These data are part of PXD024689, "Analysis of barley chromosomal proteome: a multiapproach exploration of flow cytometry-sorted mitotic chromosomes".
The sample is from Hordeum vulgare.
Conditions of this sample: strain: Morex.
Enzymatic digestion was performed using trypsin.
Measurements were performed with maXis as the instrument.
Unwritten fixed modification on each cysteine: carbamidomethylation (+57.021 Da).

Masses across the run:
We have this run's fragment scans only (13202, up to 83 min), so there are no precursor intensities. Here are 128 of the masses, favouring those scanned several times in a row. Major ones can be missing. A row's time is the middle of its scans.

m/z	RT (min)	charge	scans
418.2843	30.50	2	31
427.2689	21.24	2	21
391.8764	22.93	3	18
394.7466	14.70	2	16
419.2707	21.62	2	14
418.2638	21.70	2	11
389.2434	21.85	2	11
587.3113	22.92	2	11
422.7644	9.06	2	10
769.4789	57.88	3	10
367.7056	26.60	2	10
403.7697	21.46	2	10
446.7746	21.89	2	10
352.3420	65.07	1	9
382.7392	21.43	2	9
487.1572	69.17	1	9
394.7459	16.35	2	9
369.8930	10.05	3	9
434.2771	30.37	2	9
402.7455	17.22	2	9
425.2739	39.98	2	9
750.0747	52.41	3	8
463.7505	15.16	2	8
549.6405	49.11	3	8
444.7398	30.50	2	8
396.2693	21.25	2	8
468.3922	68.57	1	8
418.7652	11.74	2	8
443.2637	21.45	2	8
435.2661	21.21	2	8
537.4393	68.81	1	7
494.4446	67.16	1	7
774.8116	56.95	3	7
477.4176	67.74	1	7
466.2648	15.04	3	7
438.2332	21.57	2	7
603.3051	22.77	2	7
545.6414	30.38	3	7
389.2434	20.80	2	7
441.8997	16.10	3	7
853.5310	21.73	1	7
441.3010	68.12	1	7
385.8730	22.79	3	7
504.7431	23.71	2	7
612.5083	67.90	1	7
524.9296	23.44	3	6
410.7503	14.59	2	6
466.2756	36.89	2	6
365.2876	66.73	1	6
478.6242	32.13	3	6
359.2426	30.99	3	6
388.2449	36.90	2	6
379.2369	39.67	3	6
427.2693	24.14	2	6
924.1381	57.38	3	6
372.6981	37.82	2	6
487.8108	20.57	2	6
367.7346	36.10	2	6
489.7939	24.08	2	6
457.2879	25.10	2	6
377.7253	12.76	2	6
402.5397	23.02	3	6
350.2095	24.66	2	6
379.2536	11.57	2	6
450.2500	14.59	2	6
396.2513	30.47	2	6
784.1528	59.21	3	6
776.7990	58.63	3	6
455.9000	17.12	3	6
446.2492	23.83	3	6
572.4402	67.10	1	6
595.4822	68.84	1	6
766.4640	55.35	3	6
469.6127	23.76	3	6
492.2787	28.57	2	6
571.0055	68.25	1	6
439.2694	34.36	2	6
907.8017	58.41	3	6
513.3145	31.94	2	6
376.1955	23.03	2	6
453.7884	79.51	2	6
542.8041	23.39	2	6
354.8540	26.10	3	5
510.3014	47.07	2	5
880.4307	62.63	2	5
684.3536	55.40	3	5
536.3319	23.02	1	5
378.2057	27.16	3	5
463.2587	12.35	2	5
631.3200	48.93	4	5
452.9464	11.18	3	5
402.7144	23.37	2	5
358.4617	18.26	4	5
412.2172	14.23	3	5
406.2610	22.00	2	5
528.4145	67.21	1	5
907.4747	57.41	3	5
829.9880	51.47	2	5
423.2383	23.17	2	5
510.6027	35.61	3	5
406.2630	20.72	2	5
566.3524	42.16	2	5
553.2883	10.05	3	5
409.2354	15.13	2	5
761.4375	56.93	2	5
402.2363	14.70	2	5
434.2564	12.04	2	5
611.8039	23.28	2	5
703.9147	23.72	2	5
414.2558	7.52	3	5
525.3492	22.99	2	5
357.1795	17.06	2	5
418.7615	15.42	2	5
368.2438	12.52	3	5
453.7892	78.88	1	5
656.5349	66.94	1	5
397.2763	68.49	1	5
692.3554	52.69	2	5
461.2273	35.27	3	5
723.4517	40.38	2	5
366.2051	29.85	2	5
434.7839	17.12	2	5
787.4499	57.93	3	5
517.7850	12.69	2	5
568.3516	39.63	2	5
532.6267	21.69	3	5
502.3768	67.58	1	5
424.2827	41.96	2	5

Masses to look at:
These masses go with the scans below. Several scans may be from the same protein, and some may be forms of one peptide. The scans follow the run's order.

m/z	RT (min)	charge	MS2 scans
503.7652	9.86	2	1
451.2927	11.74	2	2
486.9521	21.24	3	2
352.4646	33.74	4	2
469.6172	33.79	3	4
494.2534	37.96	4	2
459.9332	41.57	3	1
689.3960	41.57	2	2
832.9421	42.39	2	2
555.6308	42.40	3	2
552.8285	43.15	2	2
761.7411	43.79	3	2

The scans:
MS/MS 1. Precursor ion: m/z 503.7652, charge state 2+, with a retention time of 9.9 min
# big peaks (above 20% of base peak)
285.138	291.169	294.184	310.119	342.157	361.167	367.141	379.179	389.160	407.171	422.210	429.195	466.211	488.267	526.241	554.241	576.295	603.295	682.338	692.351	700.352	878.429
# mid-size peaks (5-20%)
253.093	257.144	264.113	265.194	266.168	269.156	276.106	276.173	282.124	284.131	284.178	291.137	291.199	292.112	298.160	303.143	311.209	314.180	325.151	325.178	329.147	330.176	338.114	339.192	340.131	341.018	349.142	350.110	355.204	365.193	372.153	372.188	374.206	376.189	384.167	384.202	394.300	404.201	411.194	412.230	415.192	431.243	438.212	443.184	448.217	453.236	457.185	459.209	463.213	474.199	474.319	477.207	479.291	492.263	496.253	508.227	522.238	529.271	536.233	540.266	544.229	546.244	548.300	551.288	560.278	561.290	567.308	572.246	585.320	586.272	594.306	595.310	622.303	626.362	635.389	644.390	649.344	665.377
Best hit: KWGGGVMGSK - 90%
Protein: 60S ribosomal protein L7a (F2DE13)
Interpreted peaks: 291.169: y3, 298.160: b2-17, 404.201: y4-18, 422.210: y4, 567.308: b6-18, 585.320: b6, 692.351: y8, 878.429: y9

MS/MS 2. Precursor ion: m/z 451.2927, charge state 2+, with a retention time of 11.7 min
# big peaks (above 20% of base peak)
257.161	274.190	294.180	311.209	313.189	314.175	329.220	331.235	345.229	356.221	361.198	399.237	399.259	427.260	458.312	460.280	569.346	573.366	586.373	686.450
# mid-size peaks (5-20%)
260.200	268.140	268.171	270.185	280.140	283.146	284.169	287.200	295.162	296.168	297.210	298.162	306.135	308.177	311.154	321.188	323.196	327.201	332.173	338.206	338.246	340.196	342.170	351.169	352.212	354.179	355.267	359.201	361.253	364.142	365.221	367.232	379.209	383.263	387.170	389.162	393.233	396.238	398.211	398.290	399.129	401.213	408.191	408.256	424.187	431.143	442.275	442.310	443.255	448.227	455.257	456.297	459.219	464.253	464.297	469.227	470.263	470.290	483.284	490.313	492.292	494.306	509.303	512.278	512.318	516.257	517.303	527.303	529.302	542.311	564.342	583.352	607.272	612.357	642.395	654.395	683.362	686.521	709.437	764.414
Best hit: SKILEAIK - 50%; SKIIEAIK - 25%
The I/L forms fit the peaks equally well.
Protein: 60S ribosomal protein L7a (F2DE13), if the peptide is right
Interpreted peaks for the leading candidate: 260.200: y2, 311.209: b3-18, 313.189: b6-17^2, 314.175: internal-LEA, 329.220: b3, 331.235: y3, 356.221: internal-ILE, 399.259: y7-17^2, 427.260: internal-ILEA, 442.275: y4-18, 442.310: b4, 443.255: y4-17, 460.280: y4, 573.366: y5, 642.395: b6, 686.450: y6

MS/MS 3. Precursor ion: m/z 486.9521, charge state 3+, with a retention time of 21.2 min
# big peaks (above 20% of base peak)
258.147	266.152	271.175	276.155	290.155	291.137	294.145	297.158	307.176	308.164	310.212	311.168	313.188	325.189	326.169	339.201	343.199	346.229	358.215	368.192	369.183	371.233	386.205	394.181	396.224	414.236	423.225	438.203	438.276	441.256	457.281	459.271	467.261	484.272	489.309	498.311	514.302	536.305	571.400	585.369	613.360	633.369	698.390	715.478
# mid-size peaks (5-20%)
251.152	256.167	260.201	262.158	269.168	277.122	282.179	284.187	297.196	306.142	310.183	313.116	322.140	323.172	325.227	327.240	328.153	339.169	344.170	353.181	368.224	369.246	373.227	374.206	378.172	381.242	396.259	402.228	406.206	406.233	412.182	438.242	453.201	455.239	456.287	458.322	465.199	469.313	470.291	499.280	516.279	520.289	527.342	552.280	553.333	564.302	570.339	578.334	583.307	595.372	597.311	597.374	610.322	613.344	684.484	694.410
Best hit: KAADKVVNPLFEK - 99%
Protein: 60S ribosomal protein L7a (F2DE13)
Interpreted peaks: 258.147: y2-18, 271.175: b3, 276.155: y2, 313.188: internal-VVN, 325.189: internal-NPL, 327.240: internal-KVV, 343.199: internal-DKV, 358.215: internal-PLF, 368.192: b4-18, 369.183: b4-17, 374.206: y6^2, 386.205: b4, 414.236: internal-ADKV, 423.225: y3, 514.302: b5, 536.305: y4, 585.369: a6, 613.360: b6, 633.369: y5

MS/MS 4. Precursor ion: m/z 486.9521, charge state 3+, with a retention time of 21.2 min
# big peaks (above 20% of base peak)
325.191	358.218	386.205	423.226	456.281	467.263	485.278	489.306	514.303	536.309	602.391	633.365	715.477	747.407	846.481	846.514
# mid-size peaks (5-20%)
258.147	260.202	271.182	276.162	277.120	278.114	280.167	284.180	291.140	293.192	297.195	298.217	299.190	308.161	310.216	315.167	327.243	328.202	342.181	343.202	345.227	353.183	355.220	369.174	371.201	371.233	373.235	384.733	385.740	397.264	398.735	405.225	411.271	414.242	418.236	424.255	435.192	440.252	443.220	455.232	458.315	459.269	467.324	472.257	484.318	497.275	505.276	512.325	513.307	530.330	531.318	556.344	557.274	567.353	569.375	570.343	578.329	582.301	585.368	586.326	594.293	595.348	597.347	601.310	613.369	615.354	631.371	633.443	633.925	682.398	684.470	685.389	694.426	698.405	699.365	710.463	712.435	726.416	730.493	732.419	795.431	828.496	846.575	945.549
Same precursor as scan 3 and at about the same time. Shared peaks include scan 3's b3, b4, b5, b6, y2, y3, y4 and y5.
Best hit: KAADKVVNPLFEK - 99%
Protein: 60S ribosomal protein L7a (F2DE13)
Interpreted peaks: 258.147: y2-18, 271.182: b3, 276.162: y2, 315.167: internal-ADK, 325.191: internal-NPL, 327.243: internal-KVV, 343.202: internal-DKV, 369.174: b4-17, 386.205: b4, 405.225: b8-17^2, 423.226: y3, 424.255: internal-VNPL, 472.257: internal-NPLF, 497.275: b5-17, 514.303: b5, 536.309: y4, 586.326: y10-17^2, 613.369: b6, 615.354: y5-18, 633.365: y5, 694.426: b7-18, 712.435: b7, 747.407: y6, 846.481: y7, 945.549: y8
Probable second peptide in the scan: KMLLTQIK (2+), giving 489.306: y4, 602.391: y5, 715.477: y6, 846.514: y7

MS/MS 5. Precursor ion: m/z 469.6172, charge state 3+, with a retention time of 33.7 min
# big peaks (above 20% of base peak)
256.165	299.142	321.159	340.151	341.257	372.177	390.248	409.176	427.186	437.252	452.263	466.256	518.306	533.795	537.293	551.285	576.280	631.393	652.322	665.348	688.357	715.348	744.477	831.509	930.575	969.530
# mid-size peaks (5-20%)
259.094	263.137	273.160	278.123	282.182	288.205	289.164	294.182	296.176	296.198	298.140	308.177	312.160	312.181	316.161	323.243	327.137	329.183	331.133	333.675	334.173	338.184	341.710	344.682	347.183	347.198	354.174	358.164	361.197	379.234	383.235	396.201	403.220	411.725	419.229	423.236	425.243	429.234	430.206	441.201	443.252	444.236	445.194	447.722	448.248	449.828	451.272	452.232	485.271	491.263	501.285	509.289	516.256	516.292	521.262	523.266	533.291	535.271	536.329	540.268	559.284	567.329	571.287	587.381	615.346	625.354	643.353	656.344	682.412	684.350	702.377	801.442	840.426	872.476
Best hit: LKVPPALHQFTR - 99%
Protein: 60S ribosomal protein L7a (F2DE13)
Interpreted peaks: 323.243: b3-18, 341.257: b3, 344.682: y5^2, 423.236: y3, 485.271: y8^2, 533.291: y4-18, 533.795: y9^2, 688.357: y5, 801.442: y6, 872.476: y7, 969.530: y8

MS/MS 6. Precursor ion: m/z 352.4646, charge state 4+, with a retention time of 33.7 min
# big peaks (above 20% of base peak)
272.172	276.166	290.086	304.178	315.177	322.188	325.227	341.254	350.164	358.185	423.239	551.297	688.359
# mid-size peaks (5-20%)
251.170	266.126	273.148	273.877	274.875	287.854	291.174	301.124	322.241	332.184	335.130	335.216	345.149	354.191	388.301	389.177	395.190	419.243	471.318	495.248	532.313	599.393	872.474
Same neutral mass as scan 5, in a different charge state and at about the same time. The peaks in common include that scan's b3, y3, y5 and y7.
Best hit: LKVPPALHQFTR - 99%
Protein: 60S ribosomal protein L7a (F2DE13)
Interpreted peaks: 276.166: y2, 322.188: internal-ALH, 325.227: internal-KVP, 341.254: b3, 419.243: internal-PALH, 423.239: y3, 551.297: y4, 688.359: y5, 872.474: y7

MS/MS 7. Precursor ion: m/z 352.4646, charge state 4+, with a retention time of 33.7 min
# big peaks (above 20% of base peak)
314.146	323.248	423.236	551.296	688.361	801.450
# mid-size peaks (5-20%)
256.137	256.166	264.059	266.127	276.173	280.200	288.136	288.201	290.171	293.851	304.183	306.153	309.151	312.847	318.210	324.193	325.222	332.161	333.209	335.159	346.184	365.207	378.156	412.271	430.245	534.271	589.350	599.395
The same precursor as scan 6 and at about the same time. The peaks in common include that scan's y3, y4 and y5.
Best hit: LKVPPALHQFTR - 90%
Protein: 60S ribosomal protein L7a (F2DE13)
Interpreted peaks: 323.248: b3-18, 324.193: y11^4, 325.222: internal-KVP, 423.236: y3, 534.271: y4-17, 551.296: y4, 688.361: y5, 801.450: y6

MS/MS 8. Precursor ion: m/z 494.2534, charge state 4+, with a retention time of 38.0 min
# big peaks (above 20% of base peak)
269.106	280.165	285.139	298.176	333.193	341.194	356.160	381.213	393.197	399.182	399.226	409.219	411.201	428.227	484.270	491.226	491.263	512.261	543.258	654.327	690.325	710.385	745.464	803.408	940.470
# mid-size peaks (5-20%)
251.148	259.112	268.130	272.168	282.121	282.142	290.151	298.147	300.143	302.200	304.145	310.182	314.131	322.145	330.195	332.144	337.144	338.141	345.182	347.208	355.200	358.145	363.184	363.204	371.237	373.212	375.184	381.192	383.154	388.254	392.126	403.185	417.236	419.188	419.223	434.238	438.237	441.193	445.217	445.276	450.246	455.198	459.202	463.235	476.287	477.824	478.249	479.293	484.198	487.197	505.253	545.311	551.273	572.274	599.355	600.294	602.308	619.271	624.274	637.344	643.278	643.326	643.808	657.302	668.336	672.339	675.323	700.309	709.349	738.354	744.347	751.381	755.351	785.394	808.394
Best hit: LTTTIGTTNMHLFDSHGK - 90%
Protein: DNA topoisomerase 2 (LOC123401725, A0A8I6YCV4)
Interpreted peaks: 282.121: internal-SHG, 298.176: b3-18, 341.194: y3, 373.212: internal-TTIG, 383.154: internal-NMH, 399.226: b4-18, 411.201: y4-17, 417.236: b4, 428.227: y4, 484.198: internal-TNMH, 487.197: internal-FDSH, 543.258: y5, 643.808: y11^2, 690.325: y6, 785.394: y7-18, 803.408: y7, 808.394: b15-18^2, 940.470: y8
Probable second peptide in the scan: FHNIYGPYGTWK (3+), giving 333.193: y2, 399.182: b3, 491.263: y4, 512.261: b4, 654.327: y5, 751.381: y6

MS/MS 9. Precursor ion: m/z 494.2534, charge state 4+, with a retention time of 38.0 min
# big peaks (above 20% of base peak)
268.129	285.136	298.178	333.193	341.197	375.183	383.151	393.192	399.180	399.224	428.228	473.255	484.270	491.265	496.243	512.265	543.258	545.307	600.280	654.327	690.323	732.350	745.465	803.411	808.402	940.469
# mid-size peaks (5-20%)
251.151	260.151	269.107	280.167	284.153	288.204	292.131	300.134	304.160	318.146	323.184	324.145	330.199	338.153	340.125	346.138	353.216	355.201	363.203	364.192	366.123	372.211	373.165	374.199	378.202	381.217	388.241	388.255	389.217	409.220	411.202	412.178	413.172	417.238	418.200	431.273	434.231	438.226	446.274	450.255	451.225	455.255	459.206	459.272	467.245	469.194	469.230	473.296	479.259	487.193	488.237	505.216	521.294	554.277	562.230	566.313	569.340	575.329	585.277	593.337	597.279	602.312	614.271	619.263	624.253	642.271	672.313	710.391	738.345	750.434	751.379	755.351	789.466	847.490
The same precursor as scan 8 and at about the same time. The peaks in common include that scan's b4, y3, y4, y5, y6, y7 and y8.
Best hit: LTTTIGTTNMHLFDSHGK - 90%
Protein: DNA topoisomerase 2 (LOC123401725, A0A8I6YCV4)
Interpreted peaks: 298.178: b3-18, 323.184: y3-18, 340.125: internal-DSH, 341.197: y3, 383.151: internal-NMH, 399.224: b4-18, 411.202: y4-17, 417.238: b4, 428.228: y4, 543.258: y5, 569.340: b6-18, 672.313: y6-18, 690.323: y6, 803.411: y7, 808.402: b15-18^2, 940.469: y8
Probable second peptide in the scan: FHNIYGPYGTWK (3+), giving 285.136: b2, 333.193: y2, 399.180: b3, 491.265: y4, 512.265: b4, 654.327: y5, 732.350: b6, 751.379: y6

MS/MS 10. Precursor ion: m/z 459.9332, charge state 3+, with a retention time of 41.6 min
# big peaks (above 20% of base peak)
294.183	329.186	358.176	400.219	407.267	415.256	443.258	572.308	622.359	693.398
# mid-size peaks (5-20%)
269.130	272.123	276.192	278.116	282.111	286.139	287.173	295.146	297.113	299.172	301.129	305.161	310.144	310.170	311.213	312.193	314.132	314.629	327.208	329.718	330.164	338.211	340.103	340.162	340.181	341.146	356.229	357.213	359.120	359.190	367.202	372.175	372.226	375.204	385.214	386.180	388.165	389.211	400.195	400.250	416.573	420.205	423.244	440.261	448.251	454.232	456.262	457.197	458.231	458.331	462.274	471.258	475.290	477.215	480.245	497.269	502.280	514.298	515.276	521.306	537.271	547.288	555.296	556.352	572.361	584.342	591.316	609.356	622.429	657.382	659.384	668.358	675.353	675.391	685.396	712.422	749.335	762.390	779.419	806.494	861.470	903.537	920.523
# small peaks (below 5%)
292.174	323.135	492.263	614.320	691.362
Best hit: TLDKNLATNLFK - 99%
Protein: 60S ribosomal protein L7a (F2DE13)
Interpreted peaks: 294.183: y2, 299.172: internal-NLA, 329.186: internal-TNL, 330.164: b3, 356.229: internal-KNL, 357.213: internal-LDK, 358.176: internal-DKN, 375.204: internal-NLF, 400.219: internal-NLAT, 407.267: y3, 471.258: internal-LDKN, 521.306: y4, 572.308: b5, 622.359: y5, 668.358: b6-17, 675.391: y6-18, 685.396: b6, 693.398: y6, 920.523: y8

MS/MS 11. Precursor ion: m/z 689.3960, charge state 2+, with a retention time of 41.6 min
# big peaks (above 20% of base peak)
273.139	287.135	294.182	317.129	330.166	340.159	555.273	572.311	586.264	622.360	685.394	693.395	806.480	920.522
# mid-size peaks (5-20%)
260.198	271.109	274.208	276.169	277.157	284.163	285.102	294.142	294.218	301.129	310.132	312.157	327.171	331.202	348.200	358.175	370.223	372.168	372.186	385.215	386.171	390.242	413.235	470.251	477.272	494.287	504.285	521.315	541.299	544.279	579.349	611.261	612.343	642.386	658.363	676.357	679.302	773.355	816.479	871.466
Same neutral mass as scan 10, at another charge and at about the same time. The peaks in common include that scan's b3, b5, b6, y2, y4, y5, y6 and y8.
Best hit: TLDKNLATNLFK - 99%
Protein: 60S ribosomal protein L7a (F2DE13)
Interpreted peaks: 276.169: y2-18, 277.157: y2-17, 287.135: internal-ATN, 294.182: y2, 312.157: b3-18, 330.166: b3, 358.175: internal-DKN, 390.242: y3-17, 504.285: y4-17, 521.315: y4, 555.273: b5-17, 572.311: b5, 622.360: y5, 676.357: y6-17, 685.394: b6, 693.395: y6, 806.480: y7, 920.522: y8

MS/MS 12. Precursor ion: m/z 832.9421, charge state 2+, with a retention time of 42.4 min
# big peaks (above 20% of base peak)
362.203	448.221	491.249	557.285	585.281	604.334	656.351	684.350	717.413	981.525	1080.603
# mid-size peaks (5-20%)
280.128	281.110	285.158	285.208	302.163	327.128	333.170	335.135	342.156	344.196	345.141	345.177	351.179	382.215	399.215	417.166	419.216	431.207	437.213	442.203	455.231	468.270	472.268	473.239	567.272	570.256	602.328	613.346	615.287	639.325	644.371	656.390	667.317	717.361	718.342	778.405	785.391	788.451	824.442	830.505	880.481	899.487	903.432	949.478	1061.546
Best hit: YGLNHVTYLIEQSK - 99%
Protein: 60S ribosomal protein L7a (F2DE13)
Interpreted peaks: 285.158: internal-GLN, 344.196: y3-18, 345.141: internal-EQS, 345.177: y3-17, 351.179: internal-NHV, 362.203: y3, 448.221: b4, 473.239: y4-18, 491.249: y4, 557.285: a5, 567.272: b5-18, 585.281: b5, 604.334: y5, 656.351: a6, 667.317: b6-17, 684.350: b6, 717.413: y6, 785.391: b7, 880.481: y7, 981.525: y8, 1061.546: b9, 1080.603: y9

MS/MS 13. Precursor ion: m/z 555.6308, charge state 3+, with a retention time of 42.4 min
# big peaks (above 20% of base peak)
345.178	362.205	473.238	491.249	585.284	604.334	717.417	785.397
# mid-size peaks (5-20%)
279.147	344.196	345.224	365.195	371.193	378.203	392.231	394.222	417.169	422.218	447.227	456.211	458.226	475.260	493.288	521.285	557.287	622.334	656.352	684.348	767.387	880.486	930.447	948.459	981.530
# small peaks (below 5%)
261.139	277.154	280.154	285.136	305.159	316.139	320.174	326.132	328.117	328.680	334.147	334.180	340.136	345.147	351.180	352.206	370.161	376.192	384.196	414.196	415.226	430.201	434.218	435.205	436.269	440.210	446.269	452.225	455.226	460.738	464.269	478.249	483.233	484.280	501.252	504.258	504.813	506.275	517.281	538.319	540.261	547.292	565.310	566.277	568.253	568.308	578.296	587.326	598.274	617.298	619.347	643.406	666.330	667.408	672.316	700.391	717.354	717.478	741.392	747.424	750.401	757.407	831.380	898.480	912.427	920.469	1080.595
Same neutral mass as scan 12, in a different charge state and at about the same time. Recurring here: that scan's b7, y3, y4, y5, y6, y7, y8 and y9.
Best hit: YGLNHVTYLIEQSK - 99%
Protein: 60S ribosomal protein L7a (F2DE13)
Interpreted peaks: 277.154: internal-YL, 334.180: b3, 344.196: y3-18, 345.178: y3-17, 351.180: internal-NHV, 362.205: y3, 365.195: internal-LNH, 371.193: internal-IEQ, 378.203: internal-TYL, 384.196: b7-18^2, 422.218: internal-GLNH, 452.225: internal-NHVT, 458.226: internal-IEQS, 473.238: y4-18, 484.280: internal-LIEQ, 491.249: y4, 557.287: a5, 568.253: b5-17, 585.284: b5, 604.334: y5, 656.352: a6, 666.330: b6-18, 684.348: b6, 700.391: y6-17, 717.417: y6, 757.407: a7, 767.387: b7-18, 785.397: b7, 880.486: y7, 920.469: a8, 930.447: b8-18, 948.459: b8, 981.530: y8, 1080.595: y9

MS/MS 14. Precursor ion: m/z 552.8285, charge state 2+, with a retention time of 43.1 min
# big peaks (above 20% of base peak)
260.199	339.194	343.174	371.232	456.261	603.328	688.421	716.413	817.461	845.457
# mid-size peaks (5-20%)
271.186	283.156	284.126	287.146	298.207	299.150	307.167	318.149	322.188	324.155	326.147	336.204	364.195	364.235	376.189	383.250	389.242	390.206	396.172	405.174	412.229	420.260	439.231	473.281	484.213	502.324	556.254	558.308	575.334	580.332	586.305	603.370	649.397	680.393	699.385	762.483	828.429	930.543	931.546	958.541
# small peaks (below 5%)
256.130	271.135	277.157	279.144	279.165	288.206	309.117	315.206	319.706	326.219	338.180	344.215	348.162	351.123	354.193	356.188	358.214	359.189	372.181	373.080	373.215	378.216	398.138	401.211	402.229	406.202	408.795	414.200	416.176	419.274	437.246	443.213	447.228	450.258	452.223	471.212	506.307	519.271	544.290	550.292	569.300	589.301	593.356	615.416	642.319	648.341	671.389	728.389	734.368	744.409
Best hit: RADLFLELK - 99%
Protein: DNA topoisomerase 2 (LOC123401725, A0A8I6YCV4)
Interpreted peaks: 260.199: y2, 326.147: b3-17, 343.174: b3, 371.232: y3-18, 376.189: internal-DLF, 389.242: y3, 390.206: internal-FLE, 439.231: b4-17, 447.228: internal-ADLF, 456.261: b4, 502.324: y4, 575.334: a5, 586.305: b5-17, 603.328: b5, 649.397: y5, 688.421: a6, 699.385: b6-17, 716.413: b6, 762.483: y6, 817.461: a7, 828.429: b7-17, 845.457: b7, 930.543: y8-18, 958.541: b8

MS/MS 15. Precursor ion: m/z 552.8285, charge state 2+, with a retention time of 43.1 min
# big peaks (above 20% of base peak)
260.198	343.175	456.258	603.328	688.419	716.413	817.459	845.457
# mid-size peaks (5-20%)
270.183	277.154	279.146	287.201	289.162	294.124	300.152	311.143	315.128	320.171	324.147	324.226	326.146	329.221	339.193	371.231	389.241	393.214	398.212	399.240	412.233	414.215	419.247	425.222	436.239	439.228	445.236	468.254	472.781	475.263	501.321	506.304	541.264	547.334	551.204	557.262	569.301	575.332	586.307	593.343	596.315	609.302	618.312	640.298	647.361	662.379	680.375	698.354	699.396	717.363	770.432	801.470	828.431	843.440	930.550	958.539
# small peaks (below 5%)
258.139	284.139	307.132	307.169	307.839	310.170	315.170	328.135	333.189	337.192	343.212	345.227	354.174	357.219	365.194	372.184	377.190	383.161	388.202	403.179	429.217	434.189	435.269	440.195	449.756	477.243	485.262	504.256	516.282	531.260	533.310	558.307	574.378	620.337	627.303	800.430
The same precursor as scan 14 and at about the same time. Shared peaks include scan 14's b3, b4, b5, b6, b7, b8, y2 and y3.
Best hit: RADLFLELK - 99%
Protein: DNA topoisomerase 2 (LOC123401725, A0A8I6YCV4)
Interpreted peaks: 260.198: y2, 326.146: b3-17, 343.175: b3, 371.231: y3-18, 389.241: y3, 439.228: b4-17, 456.258: b4, 575.332: a5, 586.307: b5-17, 603.328: b5, 688.419: a6, 716.413: b6, 817.459: a7, 828.431: b7-17, 845.457: b7, 930.550: a8, 958.539: b8

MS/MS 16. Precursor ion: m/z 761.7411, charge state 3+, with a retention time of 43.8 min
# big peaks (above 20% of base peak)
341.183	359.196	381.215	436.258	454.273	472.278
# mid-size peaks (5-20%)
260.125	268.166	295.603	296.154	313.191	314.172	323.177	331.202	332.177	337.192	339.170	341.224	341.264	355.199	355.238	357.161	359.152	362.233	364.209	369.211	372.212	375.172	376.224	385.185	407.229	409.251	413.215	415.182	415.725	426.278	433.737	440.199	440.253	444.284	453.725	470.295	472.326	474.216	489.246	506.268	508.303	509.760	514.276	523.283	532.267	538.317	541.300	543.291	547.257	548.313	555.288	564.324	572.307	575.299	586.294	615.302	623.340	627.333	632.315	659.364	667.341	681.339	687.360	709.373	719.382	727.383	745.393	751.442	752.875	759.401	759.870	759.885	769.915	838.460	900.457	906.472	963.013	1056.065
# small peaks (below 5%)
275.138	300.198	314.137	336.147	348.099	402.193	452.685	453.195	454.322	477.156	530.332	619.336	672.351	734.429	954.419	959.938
Best hit: TASVLCLTTVKNEDKLEFSK - 99%
Protein: 60S ribosomal protein L7a (F2DE13)
Interpreted peaks: 260.125: b3, 331.202: a4, 341.183: b4-18, 357.161: internal-CLT-18, 359.196: b4, 375.172: internal-CLT, 376.224: y6^2, 381.215: y3, 433.737: y7^2, 444.284: a5, 454.273: b5-18, 472.278: b5, 489.246: y8-18^2, 555.288: y9^2, 619.336: y10^2, 623.340: y5, 632.315: b6, 709.373: b13^2, 719.382: y12^2, 727.383: b7-18, 734.429: y6-17, 745.393: b7, 751.442: y6, 769.915: y13^2, 906.472: y15^2, 963.013: y16^2, 1056.065: y18^2

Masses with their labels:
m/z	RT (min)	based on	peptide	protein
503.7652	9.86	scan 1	KWGGGVMGSK	60S ribosomal protein L7a (F2DE13)
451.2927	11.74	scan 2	SKILEAIK (only a guess)	60S ribosomal protein L7a (F2DE13), if the peptide is right
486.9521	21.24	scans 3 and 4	KAADKVVNPLFEK	60S ribosomal protein L7a (F2DE13)
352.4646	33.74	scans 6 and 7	LKVPPALHQFTR	60S ribosomal protein L7a (F2DE13)
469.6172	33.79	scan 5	LKVPPALHQFTR	60S ribosomal protein L7a (F2DE13)
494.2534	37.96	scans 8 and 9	LTTTIGTTNMHLFDSHGK	DNA topoisomerase 2 (A0A8I6YCV4)
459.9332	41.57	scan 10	TLDKNLATNLFK	60S ribosomal protein L7a (F2DE13)
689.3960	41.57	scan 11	TLDKNLATNLFK	60S ribosomal protein L7a (F2DE13)
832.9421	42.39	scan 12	YGLNHVTYLIEQSK	60S ribosomal protein L7a (F2DE13)
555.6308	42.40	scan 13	YGLNHVTYLIEQSK	60S ribosomal protein L7a (F2DE13)
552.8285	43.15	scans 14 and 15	RADLFLELK	DNA topoisomerase 2 (A0A8I6YCV4)
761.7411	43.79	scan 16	TASVLCLTTVKNEDKLEFSK	60S ribosomal protein L7a (F2DE13)

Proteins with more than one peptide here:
- Scans 1, 3, 4, 5, 6, 7, 10, 11, 12, 13 and 16: 6 peptides of 60S ribosomal protein L7a (F2DE13). These scans cover residues 16-28, 68-91, 131-144, 191-210 and 229-238 of its 259 residues. Scan 2 may belong here too.
- Scans 8, 9, 14 and 15: 2 peptides of DNA topoisomerase 2 (LOC123401725, A0A8I6YCV4). These scans cover residues 1006-1023 and 1085-1093 of its 1483 residues.